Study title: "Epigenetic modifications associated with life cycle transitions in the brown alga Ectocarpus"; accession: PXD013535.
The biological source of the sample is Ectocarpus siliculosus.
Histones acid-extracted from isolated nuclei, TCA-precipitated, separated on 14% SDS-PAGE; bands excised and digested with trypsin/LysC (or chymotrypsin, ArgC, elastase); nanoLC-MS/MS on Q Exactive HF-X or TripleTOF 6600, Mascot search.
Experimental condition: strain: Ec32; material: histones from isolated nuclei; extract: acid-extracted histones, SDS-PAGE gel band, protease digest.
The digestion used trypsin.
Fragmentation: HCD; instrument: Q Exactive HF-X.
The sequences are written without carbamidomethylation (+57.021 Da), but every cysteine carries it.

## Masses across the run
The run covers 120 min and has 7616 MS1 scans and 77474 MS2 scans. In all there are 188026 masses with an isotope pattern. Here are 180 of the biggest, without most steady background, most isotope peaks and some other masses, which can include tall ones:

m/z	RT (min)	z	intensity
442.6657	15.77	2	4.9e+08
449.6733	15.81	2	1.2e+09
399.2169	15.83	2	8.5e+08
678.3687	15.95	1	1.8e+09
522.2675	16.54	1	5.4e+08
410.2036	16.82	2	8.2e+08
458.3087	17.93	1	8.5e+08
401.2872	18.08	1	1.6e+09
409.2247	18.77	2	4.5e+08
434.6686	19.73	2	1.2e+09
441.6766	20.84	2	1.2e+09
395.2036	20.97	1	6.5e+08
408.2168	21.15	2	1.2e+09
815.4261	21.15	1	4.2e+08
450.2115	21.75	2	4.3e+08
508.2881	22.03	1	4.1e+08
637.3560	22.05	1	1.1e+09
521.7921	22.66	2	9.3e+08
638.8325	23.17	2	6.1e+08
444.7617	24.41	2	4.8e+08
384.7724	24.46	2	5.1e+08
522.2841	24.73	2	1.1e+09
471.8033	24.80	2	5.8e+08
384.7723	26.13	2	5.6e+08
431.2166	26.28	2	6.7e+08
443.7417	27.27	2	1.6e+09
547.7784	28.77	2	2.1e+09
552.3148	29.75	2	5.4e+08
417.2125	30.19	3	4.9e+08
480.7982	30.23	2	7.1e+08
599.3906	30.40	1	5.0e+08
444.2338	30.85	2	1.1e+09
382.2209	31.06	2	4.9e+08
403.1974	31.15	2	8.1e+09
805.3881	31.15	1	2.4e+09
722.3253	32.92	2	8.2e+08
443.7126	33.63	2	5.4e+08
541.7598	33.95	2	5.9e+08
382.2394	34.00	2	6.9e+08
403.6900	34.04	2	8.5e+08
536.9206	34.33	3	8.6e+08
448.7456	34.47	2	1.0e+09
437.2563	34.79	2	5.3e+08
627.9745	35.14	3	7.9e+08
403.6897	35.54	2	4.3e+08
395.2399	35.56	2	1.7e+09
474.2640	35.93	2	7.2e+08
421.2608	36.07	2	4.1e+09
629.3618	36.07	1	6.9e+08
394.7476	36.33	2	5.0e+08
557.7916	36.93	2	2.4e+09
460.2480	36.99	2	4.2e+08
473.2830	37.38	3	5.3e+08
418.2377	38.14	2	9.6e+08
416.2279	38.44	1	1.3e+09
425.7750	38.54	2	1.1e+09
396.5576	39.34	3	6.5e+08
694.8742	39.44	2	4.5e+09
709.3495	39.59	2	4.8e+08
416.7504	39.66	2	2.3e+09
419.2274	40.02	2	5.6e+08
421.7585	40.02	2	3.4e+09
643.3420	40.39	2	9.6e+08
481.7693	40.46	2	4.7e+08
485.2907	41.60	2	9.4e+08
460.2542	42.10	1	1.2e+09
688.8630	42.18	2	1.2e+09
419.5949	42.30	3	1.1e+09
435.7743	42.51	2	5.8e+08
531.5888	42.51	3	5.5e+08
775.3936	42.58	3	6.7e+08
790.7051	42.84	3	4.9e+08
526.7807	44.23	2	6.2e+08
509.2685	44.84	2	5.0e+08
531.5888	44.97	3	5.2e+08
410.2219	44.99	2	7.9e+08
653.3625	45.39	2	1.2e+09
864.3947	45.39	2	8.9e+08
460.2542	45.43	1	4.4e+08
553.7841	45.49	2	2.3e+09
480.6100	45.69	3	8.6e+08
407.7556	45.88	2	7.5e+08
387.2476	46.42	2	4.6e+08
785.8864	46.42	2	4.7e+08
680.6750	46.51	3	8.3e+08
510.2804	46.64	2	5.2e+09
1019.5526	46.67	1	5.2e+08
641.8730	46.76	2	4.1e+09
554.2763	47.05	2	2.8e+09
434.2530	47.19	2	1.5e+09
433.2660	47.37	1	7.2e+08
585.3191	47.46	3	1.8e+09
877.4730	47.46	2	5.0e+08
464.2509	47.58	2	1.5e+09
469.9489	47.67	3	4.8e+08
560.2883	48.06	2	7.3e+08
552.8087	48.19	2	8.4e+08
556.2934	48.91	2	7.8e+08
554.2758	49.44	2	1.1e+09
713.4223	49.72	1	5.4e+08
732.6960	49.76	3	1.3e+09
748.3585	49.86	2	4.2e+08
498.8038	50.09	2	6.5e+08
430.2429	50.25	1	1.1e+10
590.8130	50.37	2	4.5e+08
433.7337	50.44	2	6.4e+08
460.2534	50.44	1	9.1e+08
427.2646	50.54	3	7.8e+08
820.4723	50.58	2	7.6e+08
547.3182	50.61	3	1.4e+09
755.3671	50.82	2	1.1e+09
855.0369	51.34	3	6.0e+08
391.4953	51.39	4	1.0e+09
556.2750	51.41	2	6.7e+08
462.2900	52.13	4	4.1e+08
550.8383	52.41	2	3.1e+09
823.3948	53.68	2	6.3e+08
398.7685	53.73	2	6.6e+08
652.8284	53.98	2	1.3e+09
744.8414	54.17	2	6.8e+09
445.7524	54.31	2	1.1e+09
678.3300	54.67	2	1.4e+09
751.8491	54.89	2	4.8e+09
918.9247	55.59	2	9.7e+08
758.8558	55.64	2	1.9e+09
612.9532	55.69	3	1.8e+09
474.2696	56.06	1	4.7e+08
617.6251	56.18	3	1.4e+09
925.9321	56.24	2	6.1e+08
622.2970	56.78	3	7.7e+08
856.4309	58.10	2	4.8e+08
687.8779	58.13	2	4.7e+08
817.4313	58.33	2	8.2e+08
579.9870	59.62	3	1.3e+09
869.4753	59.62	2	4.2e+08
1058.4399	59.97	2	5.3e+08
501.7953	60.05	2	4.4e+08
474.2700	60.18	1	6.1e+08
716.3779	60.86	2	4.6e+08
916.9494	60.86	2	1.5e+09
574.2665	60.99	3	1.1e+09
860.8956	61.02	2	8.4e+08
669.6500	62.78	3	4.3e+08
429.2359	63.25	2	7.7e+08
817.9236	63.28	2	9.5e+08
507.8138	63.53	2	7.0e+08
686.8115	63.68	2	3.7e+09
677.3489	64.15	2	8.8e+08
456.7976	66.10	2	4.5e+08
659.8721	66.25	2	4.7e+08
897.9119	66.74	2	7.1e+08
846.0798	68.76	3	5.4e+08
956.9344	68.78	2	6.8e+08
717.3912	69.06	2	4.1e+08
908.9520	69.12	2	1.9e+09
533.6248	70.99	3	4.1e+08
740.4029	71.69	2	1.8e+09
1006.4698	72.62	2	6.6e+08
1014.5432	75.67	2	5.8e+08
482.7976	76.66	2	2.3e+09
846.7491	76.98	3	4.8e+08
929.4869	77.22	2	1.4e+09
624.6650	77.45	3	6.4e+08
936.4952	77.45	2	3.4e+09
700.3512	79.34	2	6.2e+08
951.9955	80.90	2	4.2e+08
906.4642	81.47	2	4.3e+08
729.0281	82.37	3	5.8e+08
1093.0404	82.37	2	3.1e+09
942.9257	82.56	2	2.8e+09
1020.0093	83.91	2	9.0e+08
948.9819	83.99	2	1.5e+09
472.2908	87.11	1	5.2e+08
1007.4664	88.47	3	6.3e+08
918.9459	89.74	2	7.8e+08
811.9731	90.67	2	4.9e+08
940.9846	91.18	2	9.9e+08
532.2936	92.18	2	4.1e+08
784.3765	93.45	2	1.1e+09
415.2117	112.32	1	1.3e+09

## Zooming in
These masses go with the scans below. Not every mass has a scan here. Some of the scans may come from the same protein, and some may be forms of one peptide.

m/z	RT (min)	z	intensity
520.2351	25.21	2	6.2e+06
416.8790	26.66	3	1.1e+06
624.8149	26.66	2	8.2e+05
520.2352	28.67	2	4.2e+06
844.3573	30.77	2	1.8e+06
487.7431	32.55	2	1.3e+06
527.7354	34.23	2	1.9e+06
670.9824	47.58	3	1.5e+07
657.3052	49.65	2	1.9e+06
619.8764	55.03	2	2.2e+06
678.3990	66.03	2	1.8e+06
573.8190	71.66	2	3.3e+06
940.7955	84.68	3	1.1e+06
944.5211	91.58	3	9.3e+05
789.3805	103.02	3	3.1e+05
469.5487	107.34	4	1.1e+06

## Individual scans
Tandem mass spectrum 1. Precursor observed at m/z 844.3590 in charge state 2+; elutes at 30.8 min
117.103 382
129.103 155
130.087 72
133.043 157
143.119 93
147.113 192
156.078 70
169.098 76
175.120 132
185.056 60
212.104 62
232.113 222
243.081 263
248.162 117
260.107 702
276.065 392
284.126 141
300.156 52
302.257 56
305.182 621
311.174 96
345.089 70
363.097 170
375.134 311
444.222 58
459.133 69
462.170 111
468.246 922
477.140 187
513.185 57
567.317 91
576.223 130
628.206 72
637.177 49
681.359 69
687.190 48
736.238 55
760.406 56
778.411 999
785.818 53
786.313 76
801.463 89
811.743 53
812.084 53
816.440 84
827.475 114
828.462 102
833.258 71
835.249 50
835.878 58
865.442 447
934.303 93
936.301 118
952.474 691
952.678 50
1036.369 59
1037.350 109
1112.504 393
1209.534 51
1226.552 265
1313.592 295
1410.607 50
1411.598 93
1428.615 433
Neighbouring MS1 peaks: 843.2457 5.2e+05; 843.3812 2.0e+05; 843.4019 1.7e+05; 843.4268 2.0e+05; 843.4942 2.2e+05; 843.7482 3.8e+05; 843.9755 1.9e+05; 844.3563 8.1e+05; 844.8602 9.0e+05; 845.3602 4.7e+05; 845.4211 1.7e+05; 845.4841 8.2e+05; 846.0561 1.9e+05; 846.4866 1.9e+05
Fragment matches:
147.113 → y1 +K
248.162 → y2 +T
305.182 → y3 +G
468.246 → y4 +Y
567.317 → y5 +V
681.359 → y6 +N
778.411 → y7 +P
865.442 → y8 +S
952.474 → y9 +S
1112.504 → y10 +C
1226.552 → y11 +N
1313.592 → y12 +S
1428.615 → y13 +D
260.107 → b2 +VC
375.134 → b3 +D
462.170 → b4 +S
736.238 → b6 +NC
129.103 → y1-H2O
130.087 → y1-NH3
760.406 → y7-H2O
1209.534 → y11-NH3
1410.607 → y13-H2O
1411.598 → y13-NH3
785.818 → y14-H2O²⁺
786.313 → y14-NH3²⁺
232.113 → a2
212.104 → PN internal
276.065 → CD internal
311.174 → PNV internal
345.089 → CDS-H2O internal
363.097 → CDS internal
477.140 → CDSN internal
133.043 → Imm-C(cam)
Plausible peptides:
  VCDSNCSSPNVYGTK	near certain

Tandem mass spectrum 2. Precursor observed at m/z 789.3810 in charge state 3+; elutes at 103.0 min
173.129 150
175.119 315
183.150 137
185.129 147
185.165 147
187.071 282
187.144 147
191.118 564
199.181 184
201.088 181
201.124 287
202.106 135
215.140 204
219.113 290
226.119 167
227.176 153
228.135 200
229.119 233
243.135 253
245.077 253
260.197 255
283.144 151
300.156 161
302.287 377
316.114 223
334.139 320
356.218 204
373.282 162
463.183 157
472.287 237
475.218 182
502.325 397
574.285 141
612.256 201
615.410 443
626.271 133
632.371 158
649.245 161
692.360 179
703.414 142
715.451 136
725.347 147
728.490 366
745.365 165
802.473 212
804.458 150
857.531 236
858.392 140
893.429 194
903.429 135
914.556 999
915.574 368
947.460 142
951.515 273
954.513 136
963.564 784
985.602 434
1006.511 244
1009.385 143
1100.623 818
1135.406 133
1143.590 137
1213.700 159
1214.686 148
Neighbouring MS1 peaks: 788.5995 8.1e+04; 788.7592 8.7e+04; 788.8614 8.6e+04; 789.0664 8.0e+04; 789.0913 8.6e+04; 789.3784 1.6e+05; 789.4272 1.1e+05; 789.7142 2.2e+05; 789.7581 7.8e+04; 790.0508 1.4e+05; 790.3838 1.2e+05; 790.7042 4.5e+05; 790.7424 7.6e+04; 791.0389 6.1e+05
Fragment matches:
260.197 → y2 +LK
373.282 → y3 +L
187.144 → y3²⁺
502.325 → y4 +E
615.410 → y5 +L
728.490 → y6 +I
857.531 → y7 +E
914.556 → y8 +G
985.602 → y9 +A
1100.623 → y10 +D
1213.700 → y11 +L
219.113 → b2 +AF
334.139 → b3 +D
463.183 → b4 +E
649.245 → b6 +AD
1009.385 → b10
1135.406 → b12-H2O
191.118 → a2
300.156 → LDA internal
316.114 → DEA internal
356.218 → EIL internal
Plausible peptides:
  AFDEADTDGSGSLDAGEILELLK	near certain

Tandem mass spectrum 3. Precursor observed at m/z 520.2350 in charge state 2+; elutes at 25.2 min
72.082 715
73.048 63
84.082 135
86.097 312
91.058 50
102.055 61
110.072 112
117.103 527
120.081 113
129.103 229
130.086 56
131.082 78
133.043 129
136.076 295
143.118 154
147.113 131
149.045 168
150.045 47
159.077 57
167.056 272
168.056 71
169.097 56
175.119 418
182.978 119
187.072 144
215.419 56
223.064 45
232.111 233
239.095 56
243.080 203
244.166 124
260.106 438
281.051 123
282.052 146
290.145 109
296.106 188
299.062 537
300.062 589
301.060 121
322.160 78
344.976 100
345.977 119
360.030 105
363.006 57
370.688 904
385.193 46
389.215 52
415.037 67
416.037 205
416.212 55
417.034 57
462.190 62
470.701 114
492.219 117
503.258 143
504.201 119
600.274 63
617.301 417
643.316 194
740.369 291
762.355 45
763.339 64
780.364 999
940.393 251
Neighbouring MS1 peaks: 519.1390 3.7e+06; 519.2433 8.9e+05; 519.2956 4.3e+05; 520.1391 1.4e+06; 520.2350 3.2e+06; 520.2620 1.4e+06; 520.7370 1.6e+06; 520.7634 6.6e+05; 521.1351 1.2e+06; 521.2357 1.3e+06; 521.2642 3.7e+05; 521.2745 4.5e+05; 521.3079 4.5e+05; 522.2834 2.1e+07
Fragment matches:
175.119 → y1 +R
290.145 → y2 +D
389.215 → y3 +V
503.258 → y4 +N
617.301 → y5 +N
780.364 → y6 +Y
940.393 → y7 +C
470.701 → y7²⁺
260.106 → b2 +VC
600.274 → y5-NH3
762.355 → y6-H2O
763.339 → y6-NH3
462.190 → y7-NH3²⁺
232.111 → a2
72.082 → Imm-V
133.043 → Imm-C(cam)
136.076 → Imm-Y
Plausible peptides:
  VCYNNVDR	near certain

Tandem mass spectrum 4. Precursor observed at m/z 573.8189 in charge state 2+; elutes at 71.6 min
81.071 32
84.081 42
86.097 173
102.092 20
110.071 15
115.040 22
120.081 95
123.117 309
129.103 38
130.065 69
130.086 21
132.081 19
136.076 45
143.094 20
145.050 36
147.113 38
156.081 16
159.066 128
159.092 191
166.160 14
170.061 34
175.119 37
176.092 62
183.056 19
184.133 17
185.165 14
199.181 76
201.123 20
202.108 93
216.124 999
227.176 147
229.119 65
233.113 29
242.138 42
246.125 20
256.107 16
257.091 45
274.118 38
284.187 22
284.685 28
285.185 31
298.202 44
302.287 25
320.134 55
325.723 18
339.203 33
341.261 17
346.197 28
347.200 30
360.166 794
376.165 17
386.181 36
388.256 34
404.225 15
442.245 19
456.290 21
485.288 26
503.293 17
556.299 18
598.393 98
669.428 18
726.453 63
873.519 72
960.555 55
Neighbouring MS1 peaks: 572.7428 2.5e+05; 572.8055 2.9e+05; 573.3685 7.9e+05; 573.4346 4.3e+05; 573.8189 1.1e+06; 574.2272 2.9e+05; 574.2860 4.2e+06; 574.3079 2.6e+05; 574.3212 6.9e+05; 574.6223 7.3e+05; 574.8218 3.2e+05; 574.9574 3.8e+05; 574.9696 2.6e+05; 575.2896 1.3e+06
Fragment matches:
147.113 → y1 +K
388.256 → y4 +GAI
598.393 → y6 +PI
669.428 → y7 +A
726.453 → y8 +G
873.519 → y9 +F
960.555 → y10 +S
274.118 → b2 +WS
129.103 → y1-H2O
130.086 → y1-NH3
256.107 → b2-H2O
246.125 → a2
84.081 → Imm-K-NH3
86.097 → Imm-L/I
120.081 → Imm-F
159.092 → Imm-W
Plausible peptides:
  WSFGAPIGAIK	near certain

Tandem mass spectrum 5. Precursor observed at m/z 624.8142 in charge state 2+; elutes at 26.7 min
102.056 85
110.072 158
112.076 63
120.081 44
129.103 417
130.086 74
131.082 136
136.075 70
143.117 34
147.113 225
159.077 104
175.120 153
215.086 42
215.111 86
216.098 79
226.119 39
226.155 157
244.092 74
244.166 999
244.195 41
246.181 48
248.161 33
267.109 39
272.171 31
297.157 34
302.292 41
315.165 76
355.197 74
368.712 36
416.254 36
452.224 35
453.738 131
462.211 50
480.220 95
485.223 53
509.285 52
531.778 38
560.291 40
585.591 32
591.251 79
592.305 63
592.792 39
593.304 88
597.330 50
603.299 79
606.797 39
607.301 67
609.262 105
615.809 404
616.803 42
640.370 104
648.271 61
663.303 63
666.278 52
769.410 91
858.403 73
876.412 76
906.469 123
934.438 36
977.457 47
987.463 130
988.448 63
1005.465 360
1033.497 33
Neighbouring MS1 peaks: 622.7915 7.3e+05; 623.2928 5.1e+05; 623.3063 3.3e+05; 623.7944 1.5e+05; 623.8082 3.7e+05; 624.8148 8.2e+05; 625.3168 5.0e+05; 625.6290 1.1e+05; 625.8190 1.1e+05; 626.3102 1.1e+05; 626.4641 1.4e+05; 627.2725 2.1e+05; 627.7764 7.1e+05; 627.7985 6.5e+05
Fragment matches:
147.113 → y1 +K
244.166 → y2 +P
640.370 → y6
769.410 → y7 +E
906.469 → y8 +H
453.738 → y8²⁺
531.778 → y10²⁺ +GV
560.291 → y11²⁺ +G
244.092 → b3 +EGG
480.220 → b5 +VH
609.262 → b6 +E
666.278 → b7 +G
876.412 → b9 +PL
1005.465 → b10 +E
129.103 → y1-H2O
130.086 → y1-NH3
226.155 → y2-H2O
355.197 → y3-H2O
462.211 → b5-H2O
591.251 → b6-H2O
648.271 → b7-H2O
858.403 → b9-H2O
987.463 → b10-H2O
102.056 → a1
159.077 → a2
216.098 → a3
452.224 → a5
615.809 → precursor-H2O²⁺
267.109 → HE internal
110.072 → Imm-H
Plausible peptides:
  EGGVHEGPLEPK	near certain

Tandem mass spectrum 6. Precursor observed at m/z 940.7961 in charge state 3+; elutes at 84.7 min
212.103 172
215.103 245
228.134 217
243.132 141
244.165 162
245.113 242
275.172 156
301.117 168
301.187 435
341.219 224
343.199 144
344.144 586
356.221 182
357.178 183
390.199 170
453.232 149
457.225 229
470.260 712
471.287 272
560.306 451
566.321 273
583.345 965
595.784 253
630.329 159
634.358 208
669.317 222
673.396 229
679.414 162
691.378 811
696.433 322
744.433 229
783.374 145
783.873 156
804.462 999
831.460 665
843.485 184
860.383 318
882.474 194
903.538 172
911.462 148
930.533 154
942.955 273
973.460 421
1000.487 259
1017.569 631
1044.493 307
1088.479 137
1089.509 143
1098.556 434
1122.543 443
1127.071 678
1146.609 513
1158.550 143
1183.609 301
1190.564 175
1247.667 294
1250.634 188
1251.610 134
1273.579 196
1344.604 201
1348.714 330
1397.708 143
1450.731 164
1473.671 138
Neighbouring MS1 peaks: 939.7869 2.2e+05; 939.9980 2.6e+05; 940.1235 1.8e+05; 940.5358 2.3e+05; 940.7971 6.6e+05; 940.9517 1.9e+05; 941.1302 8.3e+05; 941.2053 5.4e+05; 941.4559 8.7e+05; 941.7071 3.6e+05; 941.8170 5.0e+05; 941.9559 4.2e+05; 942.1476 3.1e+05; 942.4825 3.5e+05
Fragment matches: none made
Plausible peptides: not identified

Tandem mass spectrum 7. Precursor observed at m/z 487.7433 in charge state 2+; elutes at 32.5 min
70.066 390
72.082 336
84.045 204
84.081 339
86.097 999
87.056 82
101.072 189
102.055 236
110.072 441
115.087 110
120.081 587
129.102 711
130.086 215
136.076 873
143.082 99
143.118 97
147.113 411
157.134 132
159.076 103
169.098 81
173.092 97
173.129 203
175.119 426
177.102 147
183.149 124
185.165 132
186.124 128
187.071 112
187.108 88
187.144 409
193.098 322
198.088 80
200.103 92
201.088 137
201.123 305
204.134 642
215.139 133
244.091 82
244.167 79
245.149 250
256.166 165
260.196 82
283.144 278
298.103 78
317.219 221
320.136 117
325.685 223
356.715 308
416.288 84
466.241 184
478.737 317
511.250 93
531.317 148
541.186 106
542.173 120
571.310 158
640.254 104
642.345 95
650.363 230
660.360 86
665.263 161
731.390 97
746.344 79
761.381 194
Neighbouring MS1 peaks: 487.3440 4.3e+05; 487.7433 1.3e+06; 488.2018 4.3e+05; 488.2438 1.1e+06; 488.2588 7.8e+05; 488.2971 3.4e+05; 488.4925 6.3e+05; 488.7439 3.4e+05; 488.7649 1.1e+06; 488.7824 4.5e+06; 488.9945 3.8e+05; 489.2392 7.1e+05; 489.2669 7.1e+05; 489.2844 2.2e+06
Fragment matches:
147.113 → y1 +K
204.134 → y2 +G
317.219 → y3 +I
416.288 → y4 +V
531.317 → y5 +D
660.360 → y6 +E
731.390 → y7 +A
244.091 → b2 +QD
129.102 → y1-H2O
130.086 → y1-NH3
186.124 → y2-H2O
187.108 → y2-NH3
642.345 → y6-H2O
298.103 → b3-NH3
541.186 → b5-H2O
542.173 → b5-NH3
640.254 → b6-H2O
101.072 → a1
478.737 → precursor-H2O²⁺
72.082 → Imm-V
84.045 → Imm-E-H2O
84.081 → Imm-K-NH3
86.097 → Imm-L/I
102.055 → Imm-E
Plausible peptides:
  QDAEDVIGK	near certain

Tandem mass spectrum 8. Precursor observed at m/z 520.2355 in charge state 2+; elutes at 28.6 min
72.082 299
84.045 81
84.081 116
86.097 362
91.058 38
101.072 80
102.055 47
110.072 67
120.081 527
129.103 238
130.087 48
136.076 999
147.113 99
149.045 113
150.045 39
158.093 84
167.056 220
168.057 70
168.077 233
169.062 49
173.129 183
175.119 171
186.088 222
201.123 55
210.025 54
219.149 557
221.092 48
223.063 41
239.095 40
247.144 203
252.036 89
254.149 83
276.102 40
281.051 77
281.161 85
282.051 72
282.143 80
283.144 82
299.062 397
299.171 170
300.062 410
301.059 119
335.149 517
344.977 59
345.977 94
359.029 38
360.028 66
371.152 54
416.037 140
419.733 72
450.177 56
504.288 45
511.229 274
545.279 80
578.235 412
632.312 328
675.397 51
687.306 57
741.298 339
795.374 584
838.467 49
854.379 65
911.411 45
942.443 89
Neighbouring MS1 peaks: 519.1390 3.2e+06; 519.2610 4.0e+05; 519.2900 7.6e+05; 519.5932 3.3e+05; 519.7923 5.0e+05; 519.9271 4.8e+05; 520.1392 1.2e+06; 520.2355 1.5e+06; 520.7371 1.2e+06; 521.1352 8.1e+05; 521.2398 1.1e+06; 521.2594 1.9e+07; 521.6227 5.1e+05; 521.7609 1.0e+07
Fragment matches:
175.119 → y1 +R
335.149 → y2 +C
450.177 → y3 +D
578.235 → y5 +GA
741.298 → y6 +Y
371.152 → y6²⁺
854.379 → y7 +I
911.411 → y8 +G
186.088 → b2 +QG
299.171 → b3 +I
168.077 → b2-H2O
169.062 → b2-NH3
281.161 → b3-H2O
282.143 → b3-NH3
687.306 → b7-H2O
101.072 → a1
158.093 → a2
511.229 → precursor-H2O²⁺
221.092 → YG internal
84.045 → Imm-Q-NH3
86.097 → Imm-L/I
136.076 → Imm-Y
Plausible peptides:
  QGIYGADCR	near certain

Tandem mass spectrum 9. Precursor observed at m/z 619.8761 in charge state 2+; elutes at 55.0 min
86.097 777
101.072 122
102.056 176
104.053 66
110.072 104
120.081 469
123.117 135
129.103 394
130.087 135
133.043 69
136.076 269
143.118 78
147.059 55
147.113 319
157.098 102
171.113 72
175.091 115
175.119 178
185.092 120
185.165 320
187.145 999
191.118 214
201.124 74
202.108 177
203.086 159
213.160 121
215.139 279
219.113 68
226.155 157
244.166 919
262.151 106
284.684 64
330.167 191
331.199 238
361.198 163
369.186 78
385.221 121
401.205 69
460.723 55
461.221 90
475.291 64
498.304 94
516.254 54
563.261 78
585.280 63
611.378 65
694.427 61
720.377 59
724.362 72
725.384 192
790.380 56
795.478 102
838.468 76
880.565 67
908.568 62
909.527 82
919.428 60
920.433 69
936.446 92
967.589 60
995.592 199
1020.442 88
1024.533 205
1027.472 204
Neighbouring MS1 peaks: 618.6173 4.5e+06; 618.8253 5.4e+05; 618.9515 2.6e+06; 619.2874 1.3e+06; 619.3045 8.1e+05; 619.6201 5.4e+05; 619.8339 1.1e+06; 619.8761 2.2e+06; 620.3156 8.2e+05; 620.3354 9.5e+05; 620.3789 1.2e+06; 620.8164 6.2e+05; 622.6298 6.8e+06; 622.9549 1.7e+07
Fragment matches:
147.113 → y1 +K
244.166 → y2 +P
331.199 → y3 +S
385.221 → b3 +RLD
498.304 → b4 +L
694.427 → b6 +PV
795.478 → b7 +T
908.568 → b8 +I
995.592 → b9 +S
129.103 → y1-H2O
130.087 → y1-NH3
226.155 → y2-H2O
880.565 → a8
86.097 → Imm-L/I
Plausible peptides:
  RLDLPVTISPK	near certain

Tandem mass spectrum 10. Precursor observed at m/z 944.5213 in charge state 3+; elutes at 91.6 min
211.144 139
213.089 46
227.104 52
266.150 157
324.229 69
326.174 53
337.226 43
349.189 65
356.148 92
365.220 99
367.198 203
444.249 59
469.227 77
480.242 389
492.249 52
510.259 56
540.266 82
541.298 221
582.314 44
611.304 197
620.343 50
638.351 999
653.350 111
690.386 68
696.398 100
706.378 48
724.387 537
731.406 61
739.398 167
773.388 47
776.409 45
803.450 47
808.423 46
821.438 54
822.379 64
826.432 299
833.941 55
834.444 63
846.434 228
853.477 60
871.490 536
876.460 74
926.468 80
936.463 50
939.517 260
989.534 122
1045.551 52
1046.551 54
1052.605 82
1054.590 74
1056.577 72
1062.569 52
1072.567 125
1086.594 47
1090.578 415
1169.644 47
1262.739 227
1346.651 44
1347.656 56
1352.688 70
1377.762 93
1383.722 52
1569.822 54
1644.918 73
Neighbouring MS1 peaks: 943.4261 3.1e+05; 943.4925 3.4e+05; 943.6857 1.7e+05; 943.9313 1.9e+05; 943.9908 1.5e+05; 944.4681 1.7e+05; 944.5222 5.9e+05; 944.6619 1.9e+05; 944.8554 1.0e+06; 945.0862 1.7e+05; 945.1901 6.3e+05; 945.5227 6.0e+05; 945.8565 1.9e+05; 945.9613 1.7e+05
Fragment matches:
444.249 → y4
541.298 → y5 +P
638.351 → y6 +P
739.398 → y7 +T
826.432 → y8 +S
939.517 → y9 +L
1052.605 → y10 +L
1262.739 → y12 +PL
1377.762 → y13 +D
1644.918 → y16 +PAV
871.490 → y17²⁺ +P
1054.590 → y21²⁺
211.144 → b2 +LP
469.227 → b4 +EE
582.314 → b5 +L
653.350 → b6 +A
724.387 → b7 +A
821.438 → b8 +P
989.534 → b10 +PA
1090.578 → b11 +T
1569.822 → b16
620.343 → y6-H2O
808.423 → y8-H2O
706.378 → b7-H2O
1072.567 → b11-H2O
213.089 → DP internal
227.104 → PE internal
266.150 → APP internal
324.229 → PLL internal
326.174 → DPL internal
356.148 → PEE internal
365.220 → PPAV internal
367.198 → PPAT internal
480.242 → PPAVD internal
492.249 → PPPAE internal
540.266 → PEELA internal
611.304 → PEELAA internal
Plausible peptides:
  LPEELAAPPATPPAVDPLLLSTPPPAEK	near certain

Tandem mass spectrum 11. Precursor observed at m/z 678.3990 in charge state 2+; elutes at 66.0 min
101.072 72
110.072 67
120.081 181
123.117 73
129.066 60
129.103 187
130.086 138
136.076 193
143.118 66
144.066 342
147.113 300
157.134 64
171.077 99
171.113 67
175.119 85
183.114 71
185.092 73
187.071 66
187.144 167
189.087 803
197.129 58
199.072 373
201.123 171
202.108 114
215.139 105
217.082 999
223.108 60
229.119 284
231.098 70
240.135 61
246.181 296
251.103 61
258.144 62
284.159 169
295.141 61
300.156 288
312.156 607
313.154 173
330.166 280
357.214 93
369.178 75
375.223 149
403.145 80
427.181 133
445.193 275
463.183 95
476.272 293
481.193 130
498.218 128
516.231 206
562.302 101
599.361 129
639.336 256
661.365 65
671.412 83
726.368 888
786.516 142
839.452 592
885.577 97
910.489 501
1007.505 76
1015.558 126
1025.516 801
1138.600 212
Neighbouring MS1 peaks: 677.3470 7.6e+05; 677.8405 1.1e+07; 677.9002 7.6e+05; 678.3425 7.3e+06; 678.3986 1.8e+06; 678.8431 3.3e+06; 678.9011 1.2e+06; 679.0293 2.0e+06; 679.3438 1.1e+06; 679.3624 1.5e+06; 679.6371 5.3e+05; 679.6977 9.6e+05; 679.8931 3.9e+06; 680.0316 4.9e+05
Fragment matches:
147.113 → y1 +K
786.516 → y8
885.577 → y9 +V
599.361 → y12²⁺ +PSQ
839.452 → b9
129.103 → y1-H2O
130.086 → y1-NH3
101.072 → Imm-Q
Plausible peptides:
  GTPSQVAVVVSALK	very likely

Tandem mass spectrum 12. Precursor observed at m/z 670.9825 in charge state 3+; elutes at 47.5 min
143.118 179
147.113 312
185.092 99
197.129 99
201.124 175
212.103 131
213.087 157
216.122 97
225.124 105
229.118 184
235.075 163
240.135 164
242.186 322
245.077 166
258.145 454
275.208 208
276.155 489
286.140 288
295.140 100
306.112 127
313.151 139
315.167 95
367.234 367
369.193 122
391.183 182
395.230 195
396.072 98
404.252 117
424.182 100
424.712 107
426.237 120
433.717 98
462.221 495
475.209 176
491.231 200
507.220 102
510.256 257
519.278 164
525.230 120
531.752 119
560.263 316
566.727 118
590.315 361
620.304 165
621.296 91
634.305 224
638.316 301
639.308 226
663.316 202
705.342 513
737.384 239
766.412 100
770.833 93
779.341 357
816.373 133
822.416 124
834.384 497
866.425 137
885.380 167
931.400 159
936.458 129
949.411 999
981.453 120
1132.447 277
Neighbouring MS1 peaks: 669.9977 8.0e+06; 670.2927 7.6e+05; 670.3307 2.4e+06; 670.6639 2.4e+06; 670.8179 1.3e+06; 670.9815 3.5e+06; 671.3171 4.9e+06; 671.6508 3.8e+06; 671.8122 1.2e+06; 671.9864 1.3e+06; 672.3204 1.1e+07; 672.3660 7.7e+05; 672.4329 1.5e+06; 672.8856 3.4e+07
Fragment matches: none made
Plausible peptides: no confident match

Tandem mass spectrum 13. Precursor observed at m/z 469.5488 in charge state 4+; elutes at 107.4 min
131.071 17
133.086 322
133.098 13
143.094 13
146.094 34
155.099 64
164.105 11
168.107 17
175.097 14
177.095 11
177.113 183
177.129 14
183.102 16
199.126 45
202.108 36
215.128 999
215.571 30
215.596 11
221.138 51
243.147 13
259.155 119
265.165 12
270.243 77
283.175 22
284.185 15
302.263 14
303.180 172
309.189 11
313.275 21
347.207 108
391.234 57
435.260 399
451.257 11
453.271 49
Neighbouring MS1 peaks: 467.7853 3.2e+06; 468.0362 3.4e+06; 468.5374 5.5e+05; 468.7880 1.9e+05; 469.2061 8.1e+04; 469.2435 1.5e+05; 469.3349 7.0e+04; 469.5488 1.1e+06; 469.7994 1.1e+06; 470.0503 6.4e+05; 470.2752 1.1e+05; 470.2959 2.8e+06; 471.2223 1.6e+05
Fragment matches: none made
Plausible peptides: no peptide assigned

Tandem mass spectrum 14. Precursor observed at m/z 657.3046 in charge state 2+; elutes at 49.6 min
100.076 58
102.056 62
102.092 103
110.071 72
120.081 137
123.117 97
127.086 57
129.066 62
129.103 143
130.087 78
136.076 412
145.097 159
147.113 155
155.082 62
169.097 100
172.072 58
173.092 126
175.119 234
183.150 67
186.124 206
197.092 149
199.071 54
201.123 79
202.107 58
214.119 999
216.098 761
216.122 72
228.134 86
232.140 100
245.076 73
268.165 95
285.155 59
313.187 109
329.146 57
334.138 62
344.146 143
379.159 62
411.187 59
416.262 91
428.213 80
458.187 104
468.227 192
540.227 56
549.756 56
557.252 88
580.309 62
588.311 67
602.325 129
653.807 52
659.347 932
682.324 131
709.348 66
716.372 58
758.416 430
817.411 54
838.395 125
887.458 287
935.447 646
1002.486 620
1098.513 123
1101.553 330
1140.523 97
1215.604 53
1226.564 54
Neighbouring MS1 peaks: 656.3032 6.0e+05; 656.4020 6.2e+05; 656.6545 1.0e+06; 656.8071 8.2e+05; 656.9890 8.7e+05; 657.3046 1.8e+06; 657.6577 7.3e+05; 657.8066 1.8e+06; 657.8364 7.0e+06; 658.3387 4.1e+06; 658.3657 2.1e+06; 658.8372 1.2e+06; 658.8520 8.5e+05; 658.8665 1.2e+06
Fragment matches:
175.119 → y1 +R
580.309 → y4 +YLE
709.348 → y5 +E
838.395 → y6 +E
935.447 → y7 +P
468.227 → y7²⁺
1098.513 → y8 +Y
549.756 → y8²⁺
216.098 → b2 +TN
379.159 → b3 +Y
411.187 → y6-NH3²⁺
199.071 → b2-NH3
102.056 → Imm-E
136.076 → Imm-Y
Plausible peptides:
  TNYPEEYLER	near certain

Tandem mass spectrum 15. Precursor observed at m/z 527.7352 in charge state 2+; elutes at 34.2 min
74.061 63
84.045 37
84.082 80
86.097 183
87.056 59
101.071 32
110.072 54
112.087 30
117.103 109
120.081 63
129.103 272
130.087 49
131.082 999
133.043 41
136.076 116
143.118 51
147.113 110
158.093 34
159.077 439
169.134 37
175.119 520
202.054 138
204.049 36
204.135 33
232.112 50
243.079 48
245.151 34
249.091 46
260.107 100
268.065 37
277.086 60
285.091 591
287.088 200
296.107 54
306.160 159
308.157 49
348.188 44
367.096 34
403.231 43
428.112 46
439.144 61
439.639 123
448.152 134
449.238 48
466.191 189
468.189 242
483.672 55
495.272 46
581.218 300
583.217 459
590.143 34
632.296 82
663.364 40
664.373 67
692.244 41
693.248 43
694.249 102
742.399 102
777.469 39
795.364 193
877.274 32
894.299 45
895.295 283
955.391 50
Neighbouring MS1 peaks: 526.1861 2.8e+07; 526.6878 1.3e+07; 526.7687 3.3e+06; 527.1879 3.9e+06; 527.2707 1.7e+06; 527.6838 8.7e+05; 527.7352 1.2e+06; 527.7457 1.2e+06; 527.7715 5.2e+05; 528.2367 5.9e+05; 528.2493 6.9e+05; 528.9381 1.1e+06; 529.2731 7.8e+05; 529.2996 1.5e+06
Fragment matches:
175.119 → y1 +R
403.231 → y3 +LD
632.296 → y5 +ND
795.364 → y6 +Y
955.391 → y7 +C
260.107 → b2 +VC
158.093 → y1-NH3
232.112 → a2
86.097 → Imm-L/I
87.056 → Imm-N
112.087 → Imm-R-NH3
133.043 → Imm-C(cam)
136.076 → Imm-Y
Plausible peptides:
  VCYNDLDR	near certain

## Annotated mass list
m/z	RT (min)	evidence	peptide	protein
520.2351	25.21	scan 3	VCYNNVDR	Uncharacterized protein (D7FI39)
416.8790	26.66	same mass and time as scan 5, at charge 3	EGGVHEGPLEPK	EF-hand domain-containing protein (D8LB75)
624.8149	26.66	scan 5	EGGVHEGPLEPK	EF-hand domain-containing protein (D8LB75)
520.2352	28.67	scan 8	QGIYGADCR	Uncharacterized protein (D7FI39)
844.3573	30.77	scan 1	VCDSNCSSPNVYGTK	Uncharacterized protein (D7FI39)
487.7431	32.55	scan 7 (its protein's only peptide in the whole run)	QDAEDVIGK	Uncharacterized protein (D8LRS5) (rests on one peptide)
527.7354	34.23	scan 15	VCYNDLDR	Uncharacterized protein (D7FI39)
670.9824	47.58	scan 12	unknown	-
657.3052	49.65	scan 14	TNYPEEYLER	EF-hand domain-containing protein (D8LB75)
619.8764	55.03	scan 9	RLDLPVTISPK	Uncharacterized protein (D7FI60)
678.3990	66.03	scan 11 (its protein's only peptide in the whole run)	GTPSQVAVVVSALK	PUM-HD domain-containing protein (D8LGB5) (rests on one peptide)
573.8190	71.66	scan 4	WSFGAPIGAIK	Uncharacterized protein (D7FI60)
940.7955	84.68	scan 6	unknown	-
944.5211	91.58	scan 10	LPEELAAPPATPPAVDPLLLSTPPPAEK	EF-hand domain-containing protein (D8LB75)
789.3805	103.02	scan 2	AFDEADTDGSGSLDAGEILELLK	EF-hand domain-containing protein (D8LB75)
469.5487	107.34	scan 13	unknown	-

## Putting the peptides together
- Scans 1, 3, 8 and 15: 4 peptides of Uncharacterized protein (Esi_0117_0039, D7FI39). These scans cover residues 397-411, 417-433 and 794-801 of its 1516 residues.
- Scans 2, 5, 10 and 14: 4 peptides of EF-hand domain-containing protein (Esi_0000_0293, D8LB75). These scans cover residues 1307-1329, 1373-1384, 1540-1567 and 2923-2932 of its 3009 residues.
- Scans 4 and 9: 2 peptides of Uncharacterized protein (Esi_0117_0076, D7FI60). These scans cover residues 19-29 and 80-90 of its 141 residues.